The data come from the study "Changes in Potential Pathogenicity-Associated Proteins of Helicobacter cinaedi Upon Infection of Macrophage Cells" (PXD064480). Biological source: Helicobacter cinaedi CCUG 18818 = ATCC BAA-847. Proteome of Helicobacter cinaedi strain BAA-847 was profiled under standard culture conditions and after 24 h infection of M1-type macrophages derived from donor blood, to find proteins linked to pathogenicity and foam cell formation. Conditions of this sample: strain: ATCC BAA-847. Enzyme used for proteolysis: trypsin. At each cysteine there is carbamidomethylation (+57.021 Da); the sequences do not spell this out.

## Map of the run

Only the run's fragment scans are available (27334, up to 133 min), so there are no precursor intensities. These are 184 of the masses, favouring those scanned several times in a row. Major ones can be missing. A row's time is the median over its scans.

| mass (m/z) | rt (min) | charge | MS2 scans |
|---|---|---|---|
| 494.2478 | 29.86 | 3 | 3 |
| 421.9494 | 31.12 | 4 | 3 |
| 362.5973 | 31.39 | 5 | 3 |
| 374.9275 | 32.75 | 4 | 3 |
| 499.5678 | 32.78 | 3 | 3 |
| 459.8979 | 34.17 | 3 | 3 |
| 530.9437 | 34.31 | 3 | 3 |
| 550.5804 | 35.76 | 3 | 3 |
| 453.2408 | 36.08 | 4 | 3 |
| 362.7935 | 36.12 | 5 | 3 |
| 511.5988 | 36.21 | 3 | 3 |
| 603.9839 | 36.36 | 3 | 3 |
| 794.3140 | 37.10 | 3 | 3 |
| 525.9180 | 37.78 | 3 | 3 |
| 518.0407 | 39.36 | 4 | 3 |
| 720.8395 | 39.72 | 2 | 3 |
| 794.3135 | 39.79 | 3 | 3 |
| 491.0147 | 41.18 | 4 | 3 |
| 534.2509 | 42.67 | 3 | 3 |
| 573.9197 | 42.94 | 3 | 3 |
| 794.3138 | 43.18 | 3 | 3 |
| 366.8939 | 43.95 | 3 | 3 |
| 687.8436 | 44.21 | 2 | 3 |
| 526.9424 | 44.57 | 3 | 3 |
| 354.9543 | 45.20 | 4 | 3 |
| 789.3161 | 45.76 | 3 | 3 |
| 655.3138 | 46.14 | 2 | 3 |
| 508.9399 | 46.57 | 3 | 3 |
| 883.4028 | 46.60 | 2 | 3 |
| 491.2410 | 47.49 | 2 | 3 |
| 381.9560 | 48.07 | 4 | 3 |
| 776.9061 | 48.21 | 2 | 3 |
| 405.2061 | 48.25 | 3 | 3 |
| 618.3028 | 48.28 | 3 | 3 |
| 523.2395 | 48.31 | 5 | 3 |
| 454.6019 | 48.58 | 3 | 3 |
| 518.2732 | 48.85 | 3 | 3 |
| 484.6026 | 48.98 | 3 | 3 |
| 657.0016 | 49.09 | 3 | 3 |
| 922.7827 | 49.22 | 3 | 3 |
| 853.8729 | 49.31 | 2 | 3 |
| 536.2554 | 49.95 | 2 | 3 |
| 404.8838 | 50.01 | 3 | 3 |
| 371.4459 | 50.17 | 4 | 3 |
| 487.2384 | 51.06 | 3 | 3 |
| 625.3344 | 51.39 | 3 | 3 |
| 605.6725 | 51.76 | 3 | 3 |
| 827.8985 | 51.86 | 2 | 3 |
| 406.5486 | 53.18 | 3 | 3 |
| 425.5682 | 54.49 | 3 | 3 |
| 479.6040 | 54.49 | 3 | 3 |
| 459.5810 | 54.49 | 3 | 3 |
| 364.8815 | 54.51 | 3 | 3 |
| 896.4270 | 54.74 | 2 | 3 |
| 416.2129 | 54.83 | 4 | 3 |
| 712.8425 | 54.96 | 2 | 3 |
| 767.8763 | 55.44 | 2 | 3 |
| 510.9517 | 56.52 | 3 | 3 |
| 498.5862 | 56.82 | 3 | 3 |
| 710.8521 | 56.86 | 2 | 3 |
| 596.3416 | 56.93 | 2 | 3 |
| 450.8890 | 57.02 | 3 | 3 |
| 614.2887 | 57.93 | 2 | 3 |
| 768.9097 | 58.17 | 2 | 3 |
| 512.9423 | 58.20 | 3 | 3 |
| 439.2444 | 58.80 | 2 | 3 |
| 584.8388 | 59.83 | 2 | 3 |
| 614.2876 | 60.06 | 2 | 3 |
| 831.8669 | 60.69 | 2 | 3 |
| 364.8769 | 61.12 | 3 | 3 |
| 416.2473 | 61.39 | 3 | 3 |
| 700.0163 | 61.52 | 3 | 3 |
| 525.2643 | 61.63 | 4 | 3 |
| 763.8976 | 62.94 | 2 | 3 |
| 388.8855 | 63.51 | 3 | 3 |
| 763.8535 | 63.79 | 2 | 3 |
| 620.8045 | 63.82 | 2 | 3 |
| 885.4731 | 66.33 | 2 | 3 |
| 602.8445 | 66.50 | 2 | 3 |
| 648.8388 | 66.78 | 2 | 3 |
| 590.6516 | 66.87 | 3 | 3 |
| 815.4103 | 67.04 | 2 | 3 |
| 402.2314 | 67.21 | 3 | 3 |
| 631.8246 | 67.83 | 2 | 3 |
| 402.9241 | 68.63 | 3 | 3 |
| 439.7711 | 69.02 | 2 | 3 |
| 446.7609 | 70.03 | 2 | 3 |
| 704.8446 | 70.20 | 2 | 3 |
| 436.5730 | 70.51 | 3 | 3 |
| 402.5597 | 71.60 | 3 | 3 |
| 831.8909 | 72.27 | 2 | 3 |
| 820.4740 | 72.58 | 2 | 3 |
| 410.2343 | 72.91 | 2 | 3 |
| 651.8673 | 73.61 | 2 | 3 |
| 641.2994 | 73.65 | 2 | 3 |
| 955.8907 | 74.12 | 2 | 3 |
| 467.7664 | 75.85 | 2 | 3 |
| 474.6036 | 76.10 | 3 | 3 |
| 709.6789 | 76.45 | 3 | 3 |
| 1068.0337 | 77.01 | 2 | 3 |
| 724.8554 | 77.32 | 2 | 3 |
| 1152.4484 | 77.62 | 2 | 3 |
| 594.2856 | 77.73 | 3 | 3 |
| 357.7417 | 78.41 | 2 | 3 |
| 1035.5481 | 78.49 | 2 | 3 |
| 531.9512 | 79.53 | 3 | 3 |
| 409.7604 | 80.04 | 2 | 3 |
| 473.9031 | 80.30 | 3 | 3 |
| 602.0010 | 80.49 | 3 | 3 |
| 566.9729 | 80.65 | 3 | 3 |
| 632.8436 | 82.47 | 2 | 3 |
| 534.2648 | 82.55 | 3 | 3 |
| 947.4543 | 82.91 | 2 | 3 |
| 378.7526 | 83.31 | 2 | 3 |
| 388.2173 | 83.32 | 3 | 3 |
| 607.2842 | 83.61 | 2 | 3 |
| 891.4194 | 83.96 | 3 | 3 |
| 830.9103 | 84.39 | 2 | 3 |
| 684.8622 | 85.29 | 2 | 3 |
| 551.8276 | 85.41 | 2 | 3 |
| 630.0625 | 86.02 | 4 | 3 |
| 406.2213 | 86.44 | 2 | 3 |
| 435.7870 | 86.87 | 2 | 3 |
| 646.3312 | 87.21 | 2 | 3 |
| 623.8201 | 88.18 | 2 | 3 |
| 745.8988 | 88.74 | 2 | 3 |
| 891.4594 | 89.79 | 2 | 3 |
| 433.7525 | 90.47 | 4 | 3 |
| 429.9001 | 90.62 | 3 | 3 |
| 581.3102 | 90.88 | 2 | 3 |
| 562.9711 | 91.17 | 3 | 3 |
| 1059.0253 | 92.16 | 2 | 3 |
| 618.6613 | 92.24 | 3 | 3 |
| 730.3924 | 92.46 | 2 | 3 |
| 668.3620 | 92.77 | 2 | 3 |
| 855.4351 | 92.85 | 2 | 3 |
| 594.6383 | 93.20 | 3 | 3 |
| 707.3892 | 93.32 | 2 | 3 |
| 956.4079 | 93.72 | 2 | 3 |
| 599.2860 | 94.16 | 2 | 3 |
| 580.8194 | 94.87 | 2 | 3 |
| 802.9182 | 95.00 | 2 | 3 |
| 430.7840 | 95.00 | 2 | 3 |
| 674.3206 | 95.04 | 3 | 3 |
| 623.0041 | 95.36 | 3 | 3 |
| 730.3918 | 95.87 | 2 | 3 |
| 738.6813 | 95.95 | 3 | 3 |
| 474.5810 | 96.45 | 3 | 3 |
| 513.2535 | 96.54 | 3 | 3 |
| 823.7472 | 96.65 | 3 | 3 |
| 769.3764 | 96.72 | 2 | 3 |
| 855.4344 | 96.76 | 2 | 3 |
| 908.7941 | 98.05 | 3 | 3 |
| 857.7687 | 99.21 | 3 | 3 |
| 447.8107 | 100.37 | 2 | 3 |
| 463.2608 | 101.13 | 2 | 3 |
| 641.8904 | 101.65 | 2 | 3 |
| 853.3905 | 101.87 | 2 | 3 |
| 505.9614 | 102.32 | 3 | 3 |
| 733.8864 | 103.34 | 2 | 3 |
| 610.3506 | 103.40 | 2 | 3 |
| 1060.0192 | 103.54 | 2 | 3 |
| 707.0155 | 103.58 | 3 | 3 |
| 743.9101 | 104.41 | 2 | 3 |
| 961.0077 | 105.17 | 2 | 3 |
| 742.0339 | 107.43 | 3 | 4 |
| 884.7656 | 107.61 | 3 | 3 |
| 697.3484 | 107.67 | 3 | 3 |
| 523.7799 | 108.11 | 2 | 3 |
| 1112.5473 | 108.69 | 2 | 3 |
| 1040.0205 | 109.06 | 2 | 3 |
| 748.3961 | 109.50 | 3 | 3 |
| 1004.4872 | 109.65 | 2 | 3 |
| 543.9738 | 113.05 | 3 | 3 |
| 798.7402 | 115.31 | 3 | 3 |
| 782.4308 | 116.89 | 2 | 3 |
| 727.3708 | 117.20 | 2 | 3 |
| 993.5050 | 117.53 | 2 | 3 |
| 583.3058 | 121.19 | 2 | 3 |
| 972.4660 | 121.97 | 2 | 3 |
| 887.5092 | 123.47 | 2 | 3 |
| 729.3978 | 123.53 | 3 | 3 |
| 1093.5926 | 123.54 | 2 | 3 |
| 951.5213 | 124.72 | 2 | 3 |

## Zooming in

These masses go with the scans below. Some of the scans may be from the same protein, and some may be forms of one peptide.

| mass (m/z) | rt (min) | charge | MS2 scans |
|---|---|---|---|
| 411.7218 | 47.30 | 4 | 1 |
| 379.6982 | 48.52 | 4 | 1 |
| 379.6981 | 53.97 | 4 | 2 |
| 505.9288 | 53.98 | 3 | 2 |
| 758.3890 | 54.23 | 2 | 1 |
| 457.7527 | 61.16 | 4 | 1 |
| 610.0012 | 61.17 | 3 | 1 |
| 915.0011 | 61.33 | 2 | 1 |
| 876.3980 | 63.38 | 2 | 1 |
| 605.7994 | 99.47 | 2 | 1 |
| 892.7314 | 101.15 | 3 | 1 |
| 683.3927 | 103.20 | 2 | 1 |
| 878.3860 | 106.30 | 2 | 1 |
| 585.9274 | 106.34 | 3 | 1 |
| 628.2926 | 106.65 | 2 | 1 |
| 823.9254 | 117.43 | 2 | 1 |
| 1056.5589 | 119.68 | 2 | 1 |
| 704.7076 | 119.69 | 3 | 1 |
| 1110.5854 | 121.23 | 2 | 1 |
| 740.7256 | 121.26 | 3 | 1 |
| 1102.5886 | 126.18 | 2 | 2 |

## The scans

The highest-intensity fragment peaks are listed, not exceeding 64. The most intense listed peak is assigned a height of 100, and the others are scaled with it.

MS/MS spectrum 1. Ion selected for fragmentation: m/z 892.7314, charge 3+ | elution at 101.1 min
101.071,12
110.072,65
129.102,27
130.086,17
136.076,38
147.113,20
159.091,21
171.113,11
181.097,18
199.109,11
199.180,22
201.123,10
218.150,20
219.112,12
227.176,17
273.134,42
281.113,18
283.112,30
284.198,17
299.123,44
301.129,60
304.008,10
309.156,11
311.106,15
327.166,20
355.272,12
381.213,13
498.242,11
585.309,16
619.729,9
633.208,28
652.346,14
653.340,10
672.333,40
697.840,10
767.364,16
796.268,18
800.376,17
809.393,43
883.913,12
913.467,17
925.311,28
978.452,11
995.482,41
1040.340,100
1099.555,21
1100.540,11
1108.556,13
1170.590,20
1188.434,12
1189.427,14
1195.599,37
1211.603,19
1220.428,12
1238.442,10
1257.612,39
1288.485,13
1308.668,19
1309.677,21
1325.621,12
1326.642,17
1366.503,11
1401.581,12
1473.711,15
Matched peaks:
147.113 → y(1)
218.150 → y(2)
381.213 → y(3)
672.333 → y(6)
809.393 → y(7)
995.482 → y(8)
498.242 → y(8) 2+
1108.556 → y(9)
1195.599 → y(10)
1308.668 → y(11)
301.129 → b(2)
633.208 → b(5)
796.268 → b(6)
925.311 → b(7)
1040.340 → b(8)
1238.442 → b(10)
619.729 → b(10) 2+
1366.503 → b(11)
129.102 → y(1)-H2O
130.086 → y(1)-NH3
201.123 → y(2)-NH3
978.452 → y(8)-NH3
1220.428 → b(10)-H2O
273.134 → a(2)
171.113 → int PT-CO
181.097 → int PT-H2O
199.109 → int PT
309.156 → int PTQ-H2O
327.166 → int PTQ
101.071 → Q immonium
110.072 → H immonium
136.076 → Y immonium
159.091 → W immonium
1309.677 → y(11) iso1
Top candidate: HYGCDYEDPTQLSIWHSGFYAK selected as M+2 - almost certain
Source protein: TIGR04372 family glycosyltransferase (HCBAA847_1218, A0AAI8MP19)

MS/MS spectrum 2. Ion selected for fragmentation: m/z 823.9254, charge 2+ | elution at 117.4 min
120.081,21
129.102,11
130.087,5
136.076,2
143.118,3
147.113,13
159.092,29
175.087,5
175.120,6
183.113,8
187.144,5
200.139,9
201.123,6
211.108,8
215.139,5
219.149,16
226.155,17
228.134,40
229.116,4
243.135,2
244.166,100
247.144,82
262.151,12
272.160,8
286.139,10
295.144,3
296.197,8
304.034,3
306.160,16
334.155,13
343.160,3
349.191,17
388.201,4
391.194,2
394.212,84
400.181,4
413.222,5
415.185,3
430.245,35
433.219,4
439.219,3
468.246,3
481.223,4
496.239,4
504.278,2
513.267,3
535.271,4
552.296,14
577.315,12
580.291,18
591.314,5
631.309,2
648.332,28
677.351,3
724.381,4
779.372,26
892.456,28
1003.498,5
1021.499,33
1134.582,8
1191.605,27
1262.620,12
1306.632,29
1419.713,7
Matched peaks:
175.120 → y(1)
262.151 → y(2)
391.194 → y(3)
504.278 → y(4)
591.314 → y(5)
648.332 → y(6)
779.372 → y(7)
892.456 → y(8)
1021.499 → y(9)
1134.582 → y(10)
1191.605 → y(11)
1306.632 → y(12)
1419.713 → y(13)
228.134 → b(2)
513.267 → b(5)
631.309 → y(6)-NH3
211.108 → b(2)-NH3
439.219 → b(4)-NH3
496.239 → b(5)-NH3
200.139 → a(2)
286.139 → int IDG
343.160 → int NID
400.181 → int NIDG
415.185 → int DGLE
Top candidate: LNIDGLELMGSLESR - almost certain
Source protein: Methyltransferase (HCCG_01269, A0ABN0BAX2)

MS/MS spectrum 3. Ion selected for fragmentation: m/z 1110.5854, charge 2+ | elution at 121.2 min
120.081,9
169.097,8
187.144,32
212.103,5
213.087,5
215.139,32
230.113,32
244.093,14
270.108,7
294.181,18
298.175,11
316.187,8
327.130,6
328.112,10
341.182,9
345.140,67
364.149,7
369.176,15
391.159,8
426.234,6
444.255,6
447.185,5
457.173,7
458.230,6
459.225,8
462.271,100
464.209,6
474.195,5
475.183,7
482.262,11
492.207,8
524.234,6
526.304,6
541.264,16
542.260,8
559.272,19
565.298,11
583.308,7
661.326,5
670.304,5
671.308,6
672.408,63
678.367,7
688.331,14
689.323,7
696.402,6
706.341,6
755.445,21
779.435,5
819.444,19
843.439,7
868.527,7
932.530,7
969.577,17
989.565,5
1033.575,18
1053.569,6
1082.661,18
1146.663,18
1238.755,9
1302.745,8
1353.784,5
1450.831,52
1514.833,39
Matched peaks:
294.181 → y(2)
462.271 → y(4)
672.408 → y(6)
819.444 → y(7)
932.530 → y(8)
1033.575 → y(9)
1146.663 → y(10)
1302.745 → y(12)
1514.833 → y(14)
215.139 → b(2)
316.187 → b(3)
559.272 → b(5)
706.341 → b(6)
755.445 → y(7)-CH4SO
868.527 → y(8)-CH4SO
969.577 → y(9)-CH4SO
1082.661 → y(10)-CH4SO
1238.755 → y(12)-CH4SO
1353.784 → y(13)-CH4SO
1450.831 → y(14)-CH4SO
298.175 → b(3)-H2O
426.234 → b(4)-H2O
541.264 → b(5)-H2O
688.331 → b(6)-H2O
187.144 → a(2)
169.097 → int PA
212.103 → int TQ-H2O
213.087 → int PD
230.113 → int TQ
244.093 → int QD
270.108 → int PDG
327.130 → int TQD-H2O
345.140 → int TQD
369.176 → int PDGV
391.159 → int QDF
459.225 → int TLM[+15.9949]P
475.183 → int DFPD
482.262 → int PDGVI
492.207 → int TQDF
526.304 → int PLPAF
583.308 → int PDGVIT
120.081 → F immonium
Top candidate: TLTQDFPDGVITLM[+15.9949]PLPAFK - almost certain
Source protein: Fumarate reductase iron-sulfur subunit (frdB, A0AAI8MPD6)

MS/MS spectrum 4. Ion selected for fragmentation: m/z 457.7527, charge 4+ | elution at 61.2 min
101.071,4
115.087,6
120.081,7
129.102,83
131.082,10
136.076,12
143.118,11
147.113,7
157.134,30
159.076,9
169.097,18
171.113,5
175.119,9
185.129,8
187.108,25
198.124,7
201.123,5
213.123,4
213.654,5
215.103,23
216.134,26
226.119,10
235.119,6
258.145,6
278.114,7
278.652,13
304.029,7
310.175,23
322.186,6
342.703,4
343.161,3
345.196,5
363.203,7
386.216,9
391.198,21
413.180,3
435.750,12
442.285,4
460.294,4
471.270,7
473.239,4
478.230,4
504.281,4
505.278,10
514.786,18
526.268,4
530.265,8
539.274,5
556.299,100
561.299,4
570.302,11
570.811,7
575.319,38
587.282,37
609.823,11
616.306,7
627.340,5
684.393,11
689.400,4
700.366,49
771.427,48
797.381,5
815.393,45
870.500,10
Matched peaks:
175.119 → y(1)
322.186 → y(2)
556.299 → y(4)
278.652 → y(4) 2+
684.393 → y(5)
342.703 → y(5) 2+
771.427 → y(6)
386.216 → y(6) 2+
870.500 → y(7)
435.750 → y(7) 2+
471.270 → y(8) 2+
514.786 → y(9) 2+
627.340 → y(11) 2+
185.129 → b(2)
460.294 → b(4)
575.319 → b(5)
539.274 → y(4)-NH3
570.302 → y(10)-NH3 2+
442.285 → b(4)-H2O
157.134 → a(2)
258.145 → int SAV
391.198 → int KFD
504.281 → int LKFD
101.071 → Q immonium
120.081 → F immonium
Top candidate: ALKFDPQSAVSKPHFR - almost certain
Source protein: Fumarate reductase iron-sulfur subunit (frdB, A0AAI8MPD6)

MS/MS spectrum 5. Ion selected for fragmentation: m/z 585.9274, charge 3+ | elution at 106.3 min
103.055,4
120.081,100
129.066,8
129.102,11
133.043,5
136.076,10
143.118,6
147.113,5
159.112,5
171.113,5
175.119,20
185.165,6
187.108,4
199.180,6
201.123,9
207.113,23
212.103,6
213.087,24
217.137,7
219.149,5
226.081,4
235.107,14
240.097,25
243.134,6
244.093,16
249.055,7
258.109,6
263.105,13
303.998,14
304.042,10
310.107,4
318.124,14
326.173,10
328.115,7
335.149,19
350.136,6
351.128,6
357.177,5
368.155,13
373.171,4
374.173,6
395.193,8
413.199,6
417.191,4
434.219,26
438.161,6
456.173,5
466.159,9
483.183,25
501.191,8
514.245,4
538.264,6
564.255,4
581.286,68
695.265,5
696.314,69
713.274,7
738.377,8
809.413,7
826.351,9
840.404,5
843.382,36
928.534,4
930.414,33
Matched peaks:
175.119 → y(1)
335.149 → y(2)
434.219 → y(3)
581.286 → y(4)
696.314 → y(5)
843.382 → y(6)
930.414 → y(7)
258.109 → b(2)
501.191 → b(4)
713.274 → b(6)
826.351 → b(7)
318.124 → y(2)-NH3
417.191 → y(3)-NH3
564.255 → y(4)-NH3
240.097 → b(2)-H2O
368.155 → b(3)-H2O
483.183 → b(4)-H2O
695.265 → b(6)-H2O
201.123 → int LS
207.113 → int SF-CO
213.087 → int DP
235.107 → int SF
244.093 → int QD
263.105 → int FD
326.173 → int PDL
328.115 → int DPD
350.136 → int SFD
456.173 → int QDPD
120.081 → F immonium
133.043 → C(cam) immonium
Top candidate: EQQDPDLSFDFVCR - almost certain
Source protein: Fumarate reductase iron-sulfur subunit (frdB, A0AAI8MPD6)

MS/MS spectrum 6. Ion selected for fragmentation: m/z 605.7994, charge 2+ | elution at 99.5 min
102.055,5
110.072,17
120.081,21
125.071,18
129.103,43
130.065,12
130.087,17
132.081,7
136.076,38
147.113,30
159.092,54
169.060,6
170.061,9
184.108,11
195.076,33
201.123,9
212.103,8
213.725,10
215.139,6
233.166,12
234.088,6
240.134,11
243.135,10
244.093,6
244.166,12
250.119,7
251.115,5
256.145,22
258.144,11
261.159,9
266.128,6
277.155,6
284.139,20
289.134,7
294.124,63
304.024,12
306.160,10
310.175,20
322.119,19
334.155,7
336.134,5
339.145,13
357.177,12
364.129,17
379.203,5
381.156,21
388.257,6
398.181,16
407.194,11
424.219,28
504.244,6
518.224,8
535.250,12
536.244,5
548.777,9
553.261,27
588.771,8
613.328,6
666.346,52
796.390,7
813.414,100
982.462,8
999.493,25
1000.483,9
Matched peaks:
147.113 → y(1)
310.175 → y(2)
424.219 → y(3)
553.261 → y(4)
666.346 → y(5)
813.414 → y(6)
999.493 → y(7)
548.777 → y(8) 2+
212.103 → b(2)
398.181 → b(3)
129.103 → y(1)-H2O
130.087 → y(1)-NH3
407.194 → y(3)-NH3
535.250 → y(4)-H2O
796.390 → y(6)-NH3
982.462 → y(7)-NH3
195.076 → b(2)-NH3
381.156 → b(3)-NH3
184.108 → a(2)
215.139 → int LE-CO
233.166 → int FL-CO
243.135 → int LE
244.093 → int EN
256.145 → int PW-CO
261.159 → int FL
284.139 → int PW
306.160 → int WF-CO
334.155 → int WF
357.177 → int LEN
504.244 → int FLEN
102.055 → E immonium
120.081 → F immonium
136.076 → Y immonium
159.092 → W immonium
Top candidate: NPWFLENYK - almost certain
Source protein: TIGR04372 family glycosyltransferase (HCBAA847_1218, A0AAI8MP19)

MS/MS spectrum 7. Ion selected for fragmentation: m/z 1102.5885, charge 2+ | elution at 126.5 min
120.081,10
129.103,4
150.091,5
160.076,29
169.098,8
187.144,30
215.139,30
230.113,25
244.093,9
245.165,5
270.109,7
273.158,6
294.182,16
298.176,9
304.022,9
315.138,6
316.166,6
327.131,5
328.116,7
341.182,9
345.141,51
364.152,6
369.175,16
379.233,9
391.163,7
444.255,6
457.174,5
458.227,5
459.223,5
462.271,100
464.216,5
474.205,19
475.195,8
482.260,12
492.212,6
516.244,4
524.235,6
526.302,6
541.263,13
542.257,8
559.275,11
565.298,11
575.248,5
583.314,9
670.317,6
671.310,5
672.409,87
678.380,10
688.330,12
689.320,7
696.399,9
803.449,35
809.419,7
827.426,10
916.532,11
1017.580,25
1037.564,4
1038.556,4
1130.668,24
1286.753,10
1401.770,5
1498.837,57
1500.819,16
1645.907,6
Against scan 3, the neutral mass is about 15.99 Da lighter. Recurring here: that scan's b(2), b(5), y(2), y(4) and y(6). Shifted by that mass: scan 3's y(7) to 803.449, y(8) to 916.532, y(9) to 1017.580, y(10) to 1130.668, y(12) to 1286.753.
Matched peaks:
294.182 → y(2)
462.271 → y(4)
672.409 → y(6)
803.449 → y(7)
916.532 → y(8)
1017.580 → y(9)
1130.668 → y(10)
1286.753 → y(12)
1401.770 → y(13)
1498.837 → y(14)
1645.907 → y(15)
215.139 → b(2)
559.275 → b(5)
129.103 → y(1)-H2O
298.176 → b(3)-H2O
541.263 → b(5)-H2O
688.330 → b(6)-H2O
689.320 → b(6)-NH3
187.144 → a(2)
169.098 → int PA
230.113 → int TQ
244.093 → int QD
270.109 → int PDG
316.166 → int PAF
327.131 → int TQD-H2O
345.141 → int TQD
369.175 → int PDGV
379.233 → int PLPA
391.163 → int QDF
458.227 → int LTQD
482.260 → int PDGVI
492.212 → int TQDF
526.302 → int PLPAF
120.081 → F immonium
Top candidate: TLTQDFPDGVITLMPLPAFK - almost certain
Source protein: Fumarate reductase iron-sulfur subunit (frdB, A0AAI8MPD6)

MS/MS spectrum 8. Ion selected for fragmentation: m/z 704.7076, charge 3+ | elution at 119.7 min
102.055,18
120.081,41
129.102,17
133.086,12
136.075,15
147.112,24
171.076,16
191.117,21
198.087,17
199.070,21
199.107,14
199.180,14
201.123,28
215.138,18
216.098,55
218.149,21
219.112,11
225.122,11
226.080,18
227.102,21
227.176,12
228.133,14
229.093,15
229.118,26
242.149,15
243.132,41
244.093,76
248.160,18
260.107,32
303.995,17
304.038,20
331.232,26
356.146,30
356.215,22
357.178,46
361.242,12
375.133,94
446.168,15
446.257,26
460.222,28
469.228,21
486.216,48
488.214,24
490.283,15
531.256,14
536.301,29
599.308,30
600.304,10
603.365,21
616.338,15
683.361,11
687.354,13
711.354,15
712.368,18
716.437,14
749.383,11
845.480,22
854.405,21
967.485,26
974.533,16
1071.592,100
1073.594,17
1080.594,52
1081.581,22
Matched peaks:
147.112 → y(1)
248.160 → y(2)
361.242 → y(3)
490.283 → y(4)
603.365 → y(5)
974.533 → y(8)
1071.592 → y(9)
536.301 → y(9) 2+
244.093 → b(2)
357.178 → b(3)
486.216 → b(4)
599.308 → b(5)
129.102 → y(1)-H2O
226.080 → b(2)-H2O
216.098 → a(2)
356.146 → int PEE
356.215 → int LEI
469.228 → int PEEI
711.354 → int PEEILE
102.055 → E immonium
Top candidate: NELEIINNTPEEILELTK - almost certain
Source protein: TIGR04372 family glycosyltransferase (HCBAA847_1218, A0AAI8MP19)

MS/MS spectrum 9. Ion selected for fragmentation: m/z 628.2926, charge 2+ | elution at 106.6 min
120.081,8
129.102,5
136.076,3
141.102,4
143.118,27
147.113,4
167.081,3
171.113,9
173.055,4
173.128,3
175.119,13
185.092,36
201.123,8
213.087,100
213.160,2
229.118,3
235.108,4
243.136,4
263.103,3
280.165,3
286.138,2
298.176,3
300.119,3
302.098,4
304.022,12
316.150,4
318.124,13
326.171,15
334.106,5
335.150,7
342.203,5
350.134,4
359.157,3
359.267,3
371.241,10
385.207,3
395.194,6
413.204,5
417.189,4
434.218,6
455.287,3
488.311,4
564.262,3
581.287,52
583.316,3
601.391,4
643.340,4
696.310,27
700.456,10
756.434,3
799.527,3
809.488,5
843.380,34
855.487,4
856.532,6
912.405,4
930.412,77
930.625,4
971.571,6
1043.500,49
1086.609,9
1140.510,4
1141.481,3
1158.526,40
Against scan 5, this peptide measures about 500.19 Da lighter. Shared peaks include that scan's y(1), y(2), y(3), y(4), y(5), y(6) and y(7). Shifted by that mass: scan 5's b(6) to 213.087 (b(2) here).
Matched peaks:
175.119 → y(1)
335.150 → y(2)
434.218 → y(3)
581.287 → y(4)
696.310 → y(5)
843.380 → y(6)
930.412 → y(7)
1043.500 → y(8)
1158.526 → y(9)
213.087 → b(2)
326.171 → b(3)
413.204 → b(4)
318.124 → y(2)-NH3
417.189 → y(3)-NH3
564.262 → y(4)-NH3
912.405 → y(7)-H2O
1140.510 → y(9)-H2O
395.194 → b(4)-H2O
185.092 → a(2)
298.176 → a(3)
385.207 → a(4)
173.128 → int LS-CO
201.123 → int LS
229.118 → int DL
235.108 → int SF
263.103 → int FD
316.150 → int DLS
350.134 → int SFD
120.081 → F immonium
Top candidate: PDLSFDFVCR - almost certain
Source protein: Fumarate reductase iron-sulfur subunit (frdB, A0AAI8MPD6)

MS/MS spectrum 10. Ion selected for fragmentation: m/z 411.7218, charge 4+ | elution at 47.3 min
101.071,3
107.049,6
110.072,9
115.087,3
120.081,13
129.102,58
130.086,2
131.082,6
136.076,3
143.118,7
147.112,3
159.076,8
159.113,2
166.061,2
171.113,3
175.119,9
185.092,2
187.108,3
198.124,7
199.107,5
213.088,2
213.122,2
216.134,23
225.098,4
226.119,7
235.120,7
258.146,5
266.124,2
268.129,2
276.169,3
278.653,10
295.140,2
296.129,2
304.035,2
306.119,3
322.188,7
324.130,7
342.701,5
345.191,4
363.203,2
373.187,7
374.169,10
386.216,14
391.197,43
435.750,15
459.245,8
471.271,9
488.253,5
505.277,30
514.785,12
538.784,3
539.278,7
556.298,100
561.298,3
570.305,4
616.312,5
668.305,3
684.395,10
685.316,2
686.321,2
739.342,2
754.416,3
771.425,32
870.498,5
Against scan 4, the neutral mass is about 184.12 Da lighter. Shared peaks include scan 4's y(5), y(5) 2+, y(6), y(6) 2+, y(7), y(7) 2+, y(8) 2+ and y(9) 2+. Shifted by that mass: that scan's b(4) to 276.169 (b(2) here), b(5) to 391.197 (b(3) here).
Matched peaks:
175.119 → y(1)
322.188 → y(2)
459.245 → y(3)
556.298 → y(4)
278.653 → y(4) 2+
684.395 → y(5)
342.701 → y(5) 2+
771.425 → y(6)
386.216 → y(6) 2+
870.498 → y(7)
435.750 → y(7) 2+
471.271 → y(8) 2+
514.785 → y(9) 2+
276.169 → b(2)
391.197 → b(3)
488.253 → b(4)
616.312 → b(5)
539.278 → y(4)-NH3
570.305 → y(10)-NH3 2+
373.187 → b(3)-H2O
374.169 → b(3)-NH3
686.321 → b(6)-NH3
363.203 → a(3)
131.082 → int SA-CO
143.118 → int AV-CO
159.076 → int SA
159.113 → int VS-CO
171.113 → int AV
185.092 → int DP-CO
187.108 → int VS
198.124 → int PQ-CO
213.088 → int DP
216.134 → int SK
226.119 → int PQ
235.120 → int PH
258.146 → int SAV
101.071 → Q immonium
110.072 → H immonium
120.081 → F immonium
Top candidate: KFDPQSAVSKPHFR - almost certain
Source protein: Fumarate reductase iron-sulfur subunit (frdB, A0AAI8MPD6)

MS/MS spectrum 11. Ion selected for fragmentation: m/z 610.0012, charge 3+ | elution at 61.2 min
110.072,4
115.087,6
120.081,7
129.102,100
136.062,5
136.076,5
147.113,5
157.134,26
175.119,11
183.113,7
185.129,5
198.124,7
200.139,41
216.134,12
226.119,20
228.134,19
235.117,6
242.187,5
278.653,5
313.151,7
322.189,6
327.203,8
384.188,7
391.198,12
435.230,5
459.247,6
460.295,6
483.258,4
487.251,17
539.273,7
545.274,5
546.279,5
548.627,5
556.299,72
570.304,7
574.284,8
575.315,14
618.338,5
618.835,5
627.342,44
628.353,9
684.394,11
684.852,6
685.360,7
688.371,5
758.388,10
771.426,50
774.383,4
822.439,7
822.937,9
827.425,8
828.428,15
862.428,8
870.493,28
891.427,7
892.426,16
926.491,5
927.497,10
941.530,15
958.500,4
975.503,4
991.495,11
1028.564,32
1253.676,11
Same neutral mass as scan 4, in a different charge state and at about the same time. Shared peaks include that scan's y(1), y(2), y(4), y(4) 2+, y(5), y(6), y(7) and y(11) 2+.
Matched peaks:
175.119 → y(1)
322.189 → y(2)
459.247 → y(3)
556.299 → y(4)
278.653 → y(4) 2+
684.394 → y(5)
771.426 → y(6)
870.493 → y(7)
941.530 → y(8)
1028.564 → y(9)
1253.676 → y(11)
627.342 → y(11) 2+
684.852 → y(12) 2+
758.388 → y(13) 2+
822.439 → y(14) 2+
548.627 → y(14) 3+
185.129 → b(2)
460.295 → b(4)
575.315 → b(5)
958.500 → b(9)
539.273 → y(4)-NH3
570.304 → y(10)-NH3 2+
618.338 → y(11)-H2O 2+
435.230 → b(8)-H2O 2+
157.134 → a(2)
198.124 → int PQ-CO
216.134 → int SK
226.119 → int PQ
235.117 → int PH
242.187 → int LK
313.151 → int PQS
384.188 → int PQSA
391.198 → int KFD
483.258 → int PQSAV
110.072 → H immonium
120.081 → F immonium
618.835 → y(11)-H2O 2+ iso1
822.937 → y(14) 2+ iso1
Top candidate: ALKFDPQSAVSKPHFR - almost certain
Source protein: Fumarate reductase iron-sulfur subunit (frdB, A0AAI8MPD6)

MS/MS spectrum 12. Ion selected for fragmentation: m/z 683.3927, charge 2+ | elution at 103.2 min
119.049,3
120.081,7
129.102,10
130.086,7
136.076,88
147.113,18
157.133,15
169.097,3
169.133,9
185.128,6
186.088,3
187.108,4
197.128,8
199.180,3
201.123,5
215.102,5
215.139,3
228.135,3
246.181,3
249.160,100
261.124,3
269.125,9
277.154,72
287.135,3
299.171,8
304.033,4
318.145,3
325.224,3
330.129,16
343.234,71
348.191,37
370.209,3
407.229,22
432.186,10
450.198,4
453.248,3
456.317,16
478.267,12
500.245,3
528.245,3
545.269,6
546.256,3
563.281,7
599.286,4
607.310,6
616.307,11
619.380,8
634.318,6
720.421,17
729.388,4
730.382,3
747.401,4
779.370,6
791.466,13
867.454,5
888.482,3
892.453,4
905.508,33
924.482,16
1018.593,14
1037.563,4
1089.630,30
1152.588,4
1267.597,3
Matched peaks:
147.113 → y(1)
246.181 → y(2)
343.234 → y(3)
456.317 → y(4)
619.380 → y(5)
791.466 → y(7)
905.508 → y(8)
1018.593 → y(9)
1089.630 → y(10)
277.154 → b(2)
348.191 → b(3)
747.401 → b(7)
129.102 → y(1)-H2O
130.086 → y(1)-NH3
325.224 → y(3)-H2O
888.482 → y(8)-NH3
729.388 → b(7)-H2O
730.382 → b(7)-NH3
892.453 → b(8)-H2O
249.160 → a(2)
157.133 → int LA-CO
169.133 → int PV-CO
185.128 → int LA
186.088 → int NA
197.128 → int PV
228.135 → int IN
269.125 → int NAT-H2O
287.135 → int NAT
299.171 → int AIN
370.209 → int AINA
450.198 → int NATY
136.076 → Y immonium
Top candidate: YLAINATYLPVK - almost certain
Source protein: TIGR04372 family glycosyltransferase (HCBAA847_1218, A0AAI8MP19)

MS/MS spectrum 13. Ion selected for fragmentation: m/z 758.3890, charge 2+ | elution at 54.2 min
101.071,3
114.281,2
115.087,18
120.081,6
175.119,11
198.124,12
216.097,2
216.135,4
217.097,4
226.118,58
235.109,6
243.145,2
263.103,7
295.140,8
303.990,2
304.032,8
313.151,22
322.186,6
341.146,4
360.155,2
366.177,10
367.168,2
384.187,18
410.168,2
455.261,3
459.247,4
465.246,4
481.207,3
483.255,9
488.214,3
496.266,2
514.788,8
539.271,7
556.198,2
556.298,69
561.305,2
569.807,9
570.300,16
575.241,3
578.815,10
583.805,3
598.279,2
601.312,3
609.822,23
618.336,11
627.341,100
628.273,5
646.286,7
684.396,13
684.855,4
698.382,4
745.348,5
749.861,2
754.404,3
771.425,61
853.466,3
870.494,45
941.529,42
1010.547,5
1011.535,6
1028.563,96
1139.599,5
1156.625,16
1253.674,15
Against scan 10, the neutral mass is about 128.09 Da lighter. The peaks in common include scan 10's y(1), y(2), y(3), y(4), y(5), y(6), y(7) and y(9) 2+. Shifted by that mass: that scan's b(3) to 263.103 (b(2) here), b(4) to 360.155 (b(3) here), b(5) to 488.214 (b(4) here).
Matched peaks:
175.119 → y(1)
322.186 → y(2)
459.247 → y(3)
556.298 → y(4)
684.396 → y(5)
771.425 → y(6)
870.494 → y(7)
941.529 → y(8)
1028.563 → y(9)
514.788 → y(9) 2+
1156.625 → y(10)
578.815 → y(10) 2+
1253.674 → y(11)
627.341 → y(11) 2+
684.855 → y(12) 2+
263.103 → b(2)
360.155 → b(3)
488.214 → b(4)
575.241 → b(5)
646.286 → b(6)
745.348 → b(7)
539.271 → y(4)-NH3
754.404 → y(6)-NH3
853.466 → y(7)-NH3
1010.547 → y(9)-H2O
1011.535 → y(9)-NH3
1139.599 → y(10)-NH3
569.807 → y(10)-H2O 2+
570.300 → y(10)-NH3 2+
618.336 → y(11)-H2O 2+
628.273 → b(6)-H2O
235.109 → a(2)
198.124 → int PQ-CO
216.097 → int QS
216.135 → int SK
226.118 → int PQ
295.140 → int PQS-H2O
313.151 → int PQS
341.146 → int DPQ
384.187 → int PQSA
483.255 → int PQSAV
101.071 → Q immonium
120.081 → F immonium
Top candidate: FDPQSAVSKPHFR - almost certain
Source protein: Fumarate reductase iron-sulfur subunit (frdB, A0AAI8MPD6)

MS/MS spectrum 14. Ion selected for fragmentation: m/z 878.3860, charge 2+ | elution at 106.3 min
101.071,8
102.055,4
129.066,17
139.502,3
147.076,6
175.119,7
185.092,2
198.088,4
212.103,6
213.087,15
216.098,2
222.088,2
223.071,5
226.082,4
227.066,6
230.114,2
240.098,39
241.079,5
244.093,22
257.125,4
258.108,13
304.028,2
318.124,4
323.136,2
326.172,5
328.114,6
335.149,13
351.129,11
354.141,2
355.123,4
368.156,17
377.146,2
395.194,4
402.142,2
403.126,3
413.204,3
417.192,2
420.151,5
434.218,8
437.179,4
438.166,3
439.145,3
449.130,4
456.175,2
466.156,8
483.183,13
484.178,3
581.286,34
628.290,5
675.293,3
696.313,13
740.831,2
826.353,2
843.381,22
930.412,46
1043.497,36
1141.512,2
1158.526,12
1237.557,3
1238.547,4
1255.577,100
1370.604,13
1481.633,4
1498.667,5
Same neutral mass as scan 5, at another charge and at about the same time. Recurring here: scan 5's b(7), y(1), y(2), y(3), y(4), y(5), y(6) and y(7).
Matched peaks:
175.119 → y(1)
335.149 → y(2)
434.218 → y(3)
581.286 → y(4)
696.313 → y(5)
843.381 → y(6)
930.412 → y(7)
1043.497 → y(8)
1158.526 → y(9)
1255.577 → y(10)
628.290 → y(10) 2+
1370.604 → y(11)
1498.667 → y(12)
258.108 → b(2)
826.353 → b(7)
318.124 → y(2)-NH3
417.192 → y(3)-NH3
1237.557 → y(10)-H2O
1238.547 → y(10)-NH3
1481.633 → y(12)-NH3
740.831 → y(12)-H2O 2+
240.098 → b(2)-H2O
241.079 → b(2)-NH3
368.156 → b(3)-H2O
483.183 → b(4)-H2O
102.055 → a(1)
230.114 → a(2)
185.092 → int DP-CO
213.087 → int DP
216.098 → int QD-CO
244.093 → int QD
257.125 → int QQ
326.172 → int PDL
328.114 → int DPD
413.204 → int PDLS
456.175 → int QDPD
675.293 → int PDLSFD
101.071 → Q immonium
Top candidate: EQQDPDLSFDFVCR - almost certain
Source protein: Fumarate reductase iron-sulfur subunit (frdB, A0AAI8MPD6)

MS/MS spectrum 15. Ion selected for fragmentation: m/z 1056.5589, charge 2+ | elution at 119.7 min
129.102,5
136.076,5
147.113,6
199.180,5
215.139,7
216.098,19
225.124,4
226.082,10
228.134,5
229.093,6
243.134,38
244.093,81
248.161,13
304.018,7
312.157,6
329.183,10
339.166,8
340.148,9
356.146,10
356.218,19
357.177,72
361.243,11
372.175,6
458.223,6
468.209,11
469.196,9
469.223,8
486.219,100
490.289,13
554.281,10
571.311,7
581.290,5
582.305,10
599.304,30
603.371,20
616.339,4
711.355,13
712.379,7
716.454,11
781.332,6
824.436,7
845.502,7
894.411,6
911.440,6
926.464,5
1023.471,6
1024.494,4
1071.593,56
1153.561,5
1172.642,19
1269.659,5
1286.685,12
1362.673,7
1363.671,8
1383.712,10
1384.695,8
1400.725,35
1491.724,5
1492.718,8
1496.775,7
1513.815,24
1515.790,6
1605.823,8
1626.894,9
Same neutral mass as scan 8, in a different charge state and at about the same time. Shared peaks include that scan's b(4), b(5), y(1), y(2), y(3), y(4), y(5) and y(9).
Matched peaks:
147.113 → y(1)
248.161 → y(2)
361.243 → y(3)
490.289 → y(4)
603.371 → y(5)
716.454 → y(6)
845.502 → y(7)
1071.593 → y(9)
1172.642 → y(10)
1286.685 → y(11)
1400.725 → y(12)
1513.815 → y(13)
1626.894 → y(14)
244.093 → b(2)
357.177 → b(3)
486.219 → b(4)
599.304 → b(5)
129.102 → y(1)-H2O
1269.659 → y(11)-NH3
1383.712 → y(12)-NH3
1496.775 → y(13)-NH3
226.082 → b(2)-H2O
339.166 → b(3)-H2O
340.148 → b(3)-NH3
468.209 → b(4)-H2O
469.196 → b(4)-NH3
581.290 → b(5)-H2O
1024.494 → b(9)-NH3
1491.724 → b(13)-H2O
1492.718 → b(13)-NH3
216.098 → a(2)
329.183 → a(3)
458.223 → a(4)
571.311 → a(5)
215.139 → int LT
225.124 → int EL-H2O
228.134 → int IN
229.093 → int NN
243.134 → int EL
356.146 → int PEE
356.218 → int LEI
372.175 → int ELE
711.355 → int PEEILE
Top candidate: NELEIINNTPEEILELTK - almost certain
Source protein: TIGR04372 family glycosyltransferase (HCBAA847_1218, A0AAI8MP19)

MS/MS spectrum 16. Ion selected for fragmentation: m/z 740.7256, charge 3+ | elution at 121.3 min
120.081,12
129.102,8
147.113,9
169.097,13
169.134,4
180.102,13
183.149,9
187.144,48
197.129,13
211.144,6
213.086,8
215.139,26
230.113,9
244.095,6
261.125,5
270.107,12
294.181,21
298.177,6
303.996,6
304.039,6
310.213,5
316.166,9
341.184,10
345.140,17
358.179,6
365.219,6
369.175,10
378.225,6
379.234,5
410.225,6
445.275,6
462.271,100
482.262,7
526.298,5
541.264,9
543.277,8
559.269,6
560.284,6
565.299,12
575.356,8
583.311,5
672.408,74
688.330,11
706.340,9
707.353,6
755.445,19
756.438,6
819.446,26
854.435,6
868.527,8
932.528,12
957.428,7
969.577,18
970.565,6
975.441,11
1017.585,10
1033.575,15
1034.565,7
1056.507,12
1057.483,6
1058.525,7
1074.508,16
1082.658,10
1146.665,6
The same neutral mass as scan 3, at another charge and at about the same time. Shared peaks include that scan's b(6), y(2), y(4), y(6), y(7), y(8), y(9) and y(10).
Matched peaks:
147.113 → y(1)
294.181 → y(2)
365.219 → y(3)
462.271 → y(4)
575.356 → y(5)
672.408 → y(6)
819.446 → y(7)
410.225 → y(7) 2+
932.528 → y(8)
1033.575 → y(9)
1146.665 → y(10)
215.139 → b(2)
559.269 → b(5)
706.340 → b(6)
975.441 → b(9)
1074.508 → b(10)
129.102 → y(1)-H2O
755.445 → y(7)-CH4SO
378.225 → y(7)-CH4SO 2+
868.527 → y(8)-CH4SO
969.577 → y(9)-CH4SO
1082.658 → y(10)-CH4SO
197.129 → b(2)-H2O
298.177 → b(3)-H2O
541.264 → b(5)-H2O
688.330 → b(6)-H2O
957.428 → b(9)-H2O
1056.507 → b(10)-H2O
1057.483 → b(10)-NH3
187.144 → a(2)
169.097 → int PA
183.149 → int PL-CO
211.144 → int PL
213.086 → int PD
230.113 → int TQ
244.095 → int QD
261.125 → int LM[+15.9949]
270.107 → int PDG
316.166 → int PAF
345.140 → int TQD
358.179 → int LM[+15.9949]P
369.175 → int PDGV
379.234 → int PLPA
482.262 → int PDGVI
583.311 → int PDGVIT
120.081 → F immonium
Top candidate: TLTQDFPDGVITLM[+15.9949]PLPAFK - almost certain
Source protein: Fumarate reductase iron-sulfur subunit (frdB, A0AAI8MPD6)

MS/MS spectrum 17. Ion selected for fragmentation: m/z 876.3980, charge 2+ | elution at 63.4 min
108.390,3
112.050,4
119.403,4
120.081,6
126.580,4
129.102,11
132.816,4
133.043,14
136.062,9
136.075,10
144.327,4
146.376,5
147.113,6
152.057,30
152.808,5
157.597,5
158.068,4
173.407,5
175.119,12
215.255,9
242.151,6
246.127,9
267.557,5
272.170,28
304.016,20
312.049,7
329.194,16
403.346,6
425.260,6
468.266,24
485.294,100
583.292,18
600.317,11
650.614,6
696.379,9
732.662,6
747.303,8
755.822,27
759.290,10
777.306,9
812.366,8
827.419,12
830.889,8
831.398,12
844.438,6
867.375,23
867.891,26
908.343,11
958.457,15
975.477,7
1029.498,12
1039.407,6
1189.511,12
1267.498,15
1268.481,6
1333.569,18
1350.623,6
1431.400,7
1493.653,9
Matched peaks:
175.119 → y(1)
272.170 → y(2)
485.294 → y(4)
600.317 → y(5)
844.438 → y(7)
975.477 → y(8)
1350.623 → y(12)
755.822 → y(13) 2+
812.366 → y(14) 2+
242.151 → b(3)
777.306 → b(8)
908.343 → b(9)
1267.498 → b(12)
468.266 → y(4)-NH3
583.292 → y(5)-NH3
696.379 → y(6)-NH3
827.419 → y(7)-NH3
958.457 → y(8)-NH3
1029.498 → y(9)-NH3
1189.511 → y(10)-NH3
1333.569 → y(12)-NH3
747.303 → y(13)-NH3 2+
759.290 → b(8)-H2O
867.375 → precursor-H2O 2+
867.891 → precursor-NH3 2+
133.043 → C(cam) immonium
Top candidate: AGICGSCAMMIN[+0.9840]GRPR - almost certain
Source protein: Fumarate reductase iron-sulfur subunit (frdB, A0AAI8MPD6)

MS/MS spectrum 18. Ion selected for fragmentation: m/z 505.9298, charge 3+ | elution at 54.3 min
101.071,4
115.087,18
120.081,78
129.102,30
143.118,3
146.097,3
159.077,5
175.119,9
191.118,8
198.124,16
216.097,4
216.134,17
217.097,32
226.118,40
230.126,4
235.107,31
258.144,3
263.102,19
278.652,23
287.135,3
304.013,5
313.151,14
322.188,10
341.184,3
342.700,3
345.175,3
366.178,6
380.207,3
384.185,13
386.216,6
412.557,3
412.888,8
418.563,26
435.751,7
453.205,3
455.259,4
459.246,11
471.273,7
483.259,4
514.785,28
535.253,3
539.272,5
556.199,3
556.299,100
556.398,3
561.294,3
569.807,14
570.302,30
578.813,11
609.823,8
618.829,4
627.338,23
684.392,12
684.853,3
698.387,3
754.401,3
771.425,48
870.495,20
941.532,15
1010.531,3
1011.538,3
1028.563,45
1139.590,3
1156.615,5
Same neutral mass as scan 13, in a different charge state and at about the same time. Recurring here: scan 13's y(7), y(8), y(9), y(9) 2+, y(10), y(10) 2+, y(11) 2+ and y(12) 2+.
Matched peaks:
175.119 → y(1)
322.188 → y(2)
459.246 → y(3)
230.126 → y(3) 2+
556.299 → y(4)
278.652 → y(4) 2+
684.392 → y(5)
342.700 → y(5) 2+
771.425 → y(6)
386.216 → y(6) 2+
870.495 → y(7)
435.751 → y(7) 2+
941.532 → y(8)
471.273 → y(8) 2+
1028.563 → y(9)
514.785 → y(9) 2+
1156.615 → y(10)
578.813 → y(10) 2+
627.338 → y(11) 2+
418.563 → y(11) 3+
684.853 → y(12) 2+
263.102 → b(2)
539.272 → y(4)-NH3
754.401 → y(6)-NH3
1011.538 → y(9)-NH3
1139.590 → y(10)-NH3
569.807 → y(10)-H2O 2+
570.302 → y(10)-NH3 2+
618.829 → y(11)-NH3 2+
235.107 → a(2)
159.077 → int SA
198.124 → int PQ-CO
216.097 → int QS
216.134 → int SK
226.118 → int PQ
258.144 → int SAV
287.135 → int QSA
313.151 → int PQS
345.175 → int SAVS
384.185 → int PQSA
483.259 → int PQSAV
101.071 → Q immonium
120.081 → F immonium
Top candidate: FDPQSAVSKPHFR - almost certain
Source protein: Fumarate reductase iron-sulfur subunit (frdB, A0AAI8MPD6)

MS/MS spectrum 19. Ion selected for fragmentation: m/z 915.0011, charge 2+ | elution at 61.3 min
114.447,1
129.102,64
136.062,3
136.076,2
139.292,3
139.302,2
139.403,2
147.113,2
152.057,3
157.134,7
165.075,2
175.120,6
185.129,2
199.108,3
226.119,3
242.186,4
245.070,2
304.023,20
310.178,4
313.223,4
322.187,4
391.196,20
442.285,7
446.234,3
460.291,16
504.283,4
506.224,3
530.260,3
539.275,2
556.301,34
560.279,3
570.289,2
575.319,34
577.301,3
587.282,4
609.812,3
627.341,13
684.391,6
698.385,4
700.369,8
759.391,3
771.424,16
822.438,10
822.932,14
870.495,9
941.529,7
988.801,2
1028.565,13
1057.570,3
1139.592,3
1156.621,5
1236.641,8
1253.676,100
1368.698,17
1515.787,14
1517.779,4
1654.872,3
Matched peaks:
175.120 → y(1)
322.187 → y(2)
556.301 → y(4)
684.391 → y(5)
771.424 → y(6)
870.495 → y(7)
941.529 → y(8)
1028.565 → y(9)
1156.621 → y(10)
1253.676 → y(11)
627.341 → y(11) 2+
1368.698 → y(12)
1515.787 → y(13)
822.438 → y(14) 2+
185.129 → b(2)
313.223 → b(3)
460.291 → b(4)
575.319 → b(5)
1057.570 → b(10)
539.275 → y(4)-NH3
1139.592 → y(10)-NH3
1236.641 → y(11)-NH3
442.285 → b(4)-H2O
157.134 → a(2)
226.119 → int PQ
242.186 → int LK
391.196 → int KFD
504.283 → int LKFD
570.289 → int PQSAVS
822.932 → y(14) 2+ iso1
Top candidate: ALKFDPQSAVSKPHFR selected as M+1 - almost certain
Source protein: Fumarate reductase iron-sulfur subunit (frdB, A0AAI8MPD6)

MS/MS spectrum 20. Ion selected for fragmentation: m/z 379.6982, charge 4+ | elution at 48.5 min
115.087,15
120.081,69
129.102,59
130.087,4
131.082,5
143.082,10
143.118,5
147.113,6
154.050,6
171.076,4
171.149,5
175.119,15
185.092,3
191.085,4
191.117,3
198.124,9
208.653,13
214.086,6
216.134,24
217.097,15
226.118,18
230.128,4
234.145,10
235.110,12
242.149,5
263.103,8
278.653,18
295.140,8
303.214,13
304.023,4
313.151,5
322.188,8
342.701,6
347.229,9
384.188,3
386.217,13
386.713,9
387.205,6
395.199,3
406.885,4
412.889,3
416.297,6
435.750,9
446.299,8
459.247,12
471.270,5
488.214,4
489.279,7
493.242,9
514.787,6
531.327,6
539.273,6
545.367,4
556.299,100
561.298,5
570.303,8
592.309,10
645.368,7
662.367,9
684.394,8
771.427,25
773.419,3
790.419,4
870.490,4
The same neutral mass as scan 13, at another charge, but 6 min earlier. The peaks in common include scan 13's y(1), y(2), y(3), y(4), y(5), y(6), y(7) and y(9) 2+.
Matched peaks:
175.119 → y(1)
322.188 → y(2)
459.247 → y(3)
230.128 → y(3) 2+
556.299 → y(4)
278.653 → y(4) 2+
684.394 → y(5)
342.701 → y(5) 2+
771.427 → y(6)
386.217 → y(6) 2+
870.490 → y(7)
435.750 → y(7) 2+
471.270 → y(8) 2+
514.787 → y(9) 2+
263.103 → b(2)
488.214 → b(4)
539.273 → y(4)-NH3
570.303 → y(10)-NH3 2+
235.110 → a(2)
198.124 → int PQ-CO
216.134 → int SK
226.118 → int PQ
295.140 → int PQS-H2O
313.151 → int PQS
384.188 → int PQSA
120.081 → F immonium
Top candidate: FDPQSAVSKPHFR - almost certain
Source protein: Fumarate reductase iron-sulfur subunit (frdB, A0AAI8MPD6)
Apparently also in the isolation window: KGYSGVVVLSK (3+), giving y(1) 147.113, y(2) 234.145, y(3) 347.229, y(4) 446.299, b(5) 493.242, y(5) 545.367, b(6) 592.309

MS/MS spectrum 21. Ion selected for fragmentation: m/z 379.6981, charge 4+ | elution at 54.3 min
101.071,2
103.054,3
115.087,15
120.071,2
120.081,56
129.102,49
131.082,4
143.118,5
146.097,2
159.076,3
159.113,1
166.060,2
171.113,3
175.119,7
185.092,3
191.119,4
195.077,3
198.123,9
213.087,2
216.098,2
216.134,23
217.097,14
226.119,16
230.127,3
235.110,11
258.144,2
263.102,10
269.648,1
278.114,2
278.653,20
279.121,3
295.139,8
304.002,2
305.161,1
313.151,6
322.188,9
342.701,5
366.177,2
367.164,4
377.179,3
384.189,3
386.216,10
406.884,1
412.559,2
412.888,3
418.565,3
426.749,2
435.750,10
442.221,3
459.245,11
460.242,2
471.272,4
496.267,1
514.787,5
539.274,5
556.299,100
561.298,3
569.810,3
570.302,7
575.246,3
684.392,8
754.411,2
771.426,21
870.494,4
The same neutral mass as scan 13, at another charge and at about the same time. Recurring here: scan 13's y(1), y(2), y(3), y(4), y(5), y(6), y(7) and y(9) 2+.
Matched peaks:
175.119 → y(1)
322.188 → y(2)
459.245 → y(3)
230.127 → y(3) 2+
556.299 → y(4)
278.653 → y(4) 2+
684.392 → y(5)
342.701 → y(5) 2+
771.426 → y(6)
386.216 → y(6) 2+
870.494 → y(7)
435.750 → y(7) 2+
471.272 → y(8) 2+
514.787 → y(9) 2+
418.565 → y(11) 3+
263.102 → b(2)
575.246 → b(5)
305.161 → y(2)-NH3
442.221 → y(3)-NH3
539.274 → y(4)-NH3
426.749 → y(7)-H2O 2+
569.810 → y(10)-H2O 2+
570.302 → y(10)-NH3 2+
235.110 → a(2)
131.082 → int SA-CO
143.118 → int AV-CO
159.076 → int SA
171.113 → int AV
185.092 → int DP-CO
198.123 → int PQ-CO
213.087 → int DP
216.098 → int QS
216.134 → int SK
226.119 → int PQ
258.144 → int SAV
295.139 → int PQS-H2O
313.151 → int PQS
384.189 → int PQSA
101.071 → Q immonium
120.081 → F immonium
Top candidate: FDPQSAVSKPHFR - almost certain
Source protein: Fumarate reductase iron-sulfur subunit (frdB, A0AAI8MPD6)

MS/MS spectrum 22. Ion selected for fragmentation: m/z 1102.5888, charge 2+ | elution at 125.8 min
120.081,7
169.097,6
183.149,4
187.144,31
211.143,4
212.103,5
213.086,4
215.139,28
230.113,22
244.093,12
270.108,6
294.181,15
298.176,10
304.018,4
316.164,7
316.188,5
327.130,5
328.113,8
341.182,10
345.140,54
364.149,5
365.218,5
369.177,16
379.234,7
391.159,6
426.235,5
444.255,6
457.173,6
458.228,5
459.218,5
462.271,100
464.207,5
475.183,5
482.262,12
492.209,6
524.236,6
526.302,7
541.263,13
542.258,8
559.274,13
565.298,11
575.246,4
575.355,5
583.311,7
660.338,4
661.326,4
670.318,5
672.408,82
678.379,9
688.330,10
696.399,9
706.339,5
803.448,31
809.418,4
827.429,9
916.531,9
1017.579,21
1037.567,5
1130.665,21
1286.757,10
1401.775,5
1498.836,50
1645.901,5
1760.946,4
The same precursor as scan 7. Shared peaks include that scan's y(7), y(8), y(9), y(10), y(12), y(13), y(14) and y(15).
Matched peaks:
294.181 → y(2)
365.218 → y(3)
462.271 → y(4)
575.355 → y(5)
672.408 → y(6)
803.448 → y(7)
916.531 → y(8)
1017.579 → y(9)
1130.665 → y(10)
1286.757 → y(12)
1401.775 → y(13)
1498.836 → y(14)
1645.901 → y(15)
215.139 → b(2)
316.188 → b(3)
559.274 → b(5)
706.339 → b(6)
298.176 → b(3)-H2O
426.235 → b(4)-H2O
541.263 → b(5)-H2O
688.330 → b(6)-H2O
187.144 → a(2)
169.097 → int PA
183.149 → int PL-CO
211.143 → int PL
212.103 → int TQ-H2O
213.086 → int PD
230.113 → int TQ
244.093 → int QD
270.108 → int PDG
316.164 → int PAF
327.130 → int TQD-H2O
345.140 → int TQD
369.177 → int PDGV
379.234 → int PLPA
391.159 → int QDF
458.228 → int LTQD
475.183 → int DFPD
482.262 → int PDGVI
492.209 → int TQDF
526.302 → int PLPAF
583.311 → int PDGVIT
120.081 → F immonium
Top candidate: TLTQDFPDGVITLMPLPAFK - almost certain
Source protein: Fumarate reductase iron-sulfur subunit (frdB, A0AAI8MPD6)

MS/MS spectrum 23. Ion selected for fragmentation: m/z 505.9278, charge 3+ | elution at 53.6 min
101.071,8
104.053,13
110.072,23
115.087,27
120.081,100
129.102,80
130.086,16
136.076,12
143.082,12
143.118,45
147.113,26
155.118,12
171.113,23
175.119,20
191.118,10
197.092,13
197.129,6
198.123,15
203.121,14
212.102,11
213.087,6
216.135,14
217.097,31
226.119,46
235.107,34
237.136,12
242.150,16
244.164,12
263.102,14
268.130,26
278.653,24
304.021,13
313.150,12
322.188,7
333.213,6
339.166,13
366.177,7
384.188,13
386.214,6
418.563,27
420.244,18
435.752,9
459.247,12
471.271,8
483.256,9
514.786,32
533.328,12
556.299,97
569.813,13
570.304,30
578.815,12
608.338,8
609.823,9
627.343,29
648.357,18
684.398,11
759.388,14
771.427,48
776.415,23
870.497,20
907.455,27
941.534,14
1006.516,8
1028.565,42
Same neutral mass as scan 21, at another charge. The peaks in common include that scan's y(5), y(6), y(6) 2+, y(7), y(7) 2+, y(8) 2+, y(9) 2+ and y(11) 3+.
Matched peaks:
175.119 → y(1)
322.188 → y(2)
459.247 → y(3)
556.299 → y(4)
278.653 → y(4) 2+
684.398 → y(5)
771.427 → y(6)
386.214 → y(6) 2+
870.497 → y(7)
435.752 → y(7) 2+
941.534 → y(8)
471.271 → y(8) 2+
1028.565 → y(9)
514.786 → y(9) 2+
578.815 → y(10) 2+
627.343 → y(11) 2+
418.563 → y(11) 3+
263.102 → b(2)
569.813 → y(10)-H2O 2+
570.304 → y(10)-NH3 2+
235.107 → a(2)
143.118 → int AV-CO
171.113 → int AV
198.123 → int PQ-CO
213.087 → int DP
216.135 → int SK
226.119 → int PQ
313.150 → int PQS
384.188 → int PQSA
483.256 → int PQSAV
101.071 → Q immonium
110.072 → H immonium
120.081 → F immonium
Top candidate: FDPQSAVSKPHFR - almost certain
Source protein: Fumarate reductase iron-sulfur subunit (frdB, A0AAI8MPD6)

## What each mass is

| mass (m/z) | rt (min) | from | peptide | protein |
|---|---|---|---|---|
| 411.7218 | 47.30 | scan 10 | KFDPQSAVSKPHFR | frdB |
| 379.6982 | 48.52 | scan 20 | FDPQSAVSKPHFR | frdB |
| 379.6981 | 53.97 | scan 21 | FDPQSAVSKPHFR | frdB |
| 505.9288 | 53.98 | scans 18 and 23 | FDPQSAVSKPHFR | frdB |
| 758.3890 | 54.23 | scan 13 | FDPQSAVSKPHFR | frdB |
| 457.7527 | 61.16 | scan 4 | ALKFDPQSAVSKPHFR | frdB |
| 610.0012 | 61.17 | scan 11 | ALKFDPQSAVSKPHFR | frdB |
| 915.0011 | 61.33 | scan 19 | ALKFDPQSAVSKPHFR selected as M+1 | frdB |
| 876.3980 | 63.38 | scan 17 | AGICGSCAMMIN[+0.9840]GRPR | frdB |
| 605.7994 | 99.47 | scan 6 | NPWFLENYK | TIGR04372 family glycosyltransferase (A0AAI8MP19) |
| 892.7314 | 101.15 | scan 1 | HYGCDYEDPTQLSIWHSGFYAK selected as M+2 | TIGR04372 family glycosyltransferase (A0AAI8MP19) |
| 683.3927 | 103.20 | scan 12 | YLAINATYLPVK | TIGR04372 family glycosyltransferase (A0AAI8MP19) |
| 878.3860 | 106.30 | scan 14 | EQQDPDLSFDFVCR | frdB |
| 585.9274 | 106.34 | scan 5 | EQQDPDLSFDFVCR | frdB |
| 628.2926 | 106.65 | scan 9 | PDLSFDFVCR | frdB |
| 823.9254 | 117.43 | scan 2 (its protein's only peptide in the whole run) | LNIDGLELMGSLESR | Methyltransferase (A0ABN0BAX2) (rests on one peptide) |
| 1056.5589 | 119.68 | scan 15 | NELEIINNTPEEILELTK | TIGR04372 family glycosyltransferase (A0AAI8MP19) |
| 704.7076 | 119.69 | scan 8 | NELEIINNTPEEILELTK | TIGR04372 family glycosyltransferase (A0AAI8MP19) |
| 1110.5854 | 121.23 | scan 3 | TLTQDFPDGVITLM[+15.9949]PLPAFK | frdB |
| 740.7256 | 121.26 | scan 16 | TLTQDFPDGVITLM[+15.9949]PLPAFK | frdB |
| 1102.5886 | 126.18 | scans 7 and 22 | TLTQDFPDGVITLMPLPAFK | frdB |

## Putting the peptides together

- Scans 1, 6, 8, 12 and 15: 4 peptides of TIGR04372 family glycosyltransferase (HCBAA847_1218, A0AAI8MP19). These scans cover residues 346-385, 408-419 and 433-441 of its 441 residues.
- Scans 3, 4, 5, 7, 9, 10, 11, 13, 14, 16, 17, 18, 19, 20, 21, 22 and 23: 7 peptides of Fumarate reductase iron-sulfur subunit (frdB, A0AAI8MPD6). These scans cover residues 15-30, 51-80 and 85-104 of its 247 residues.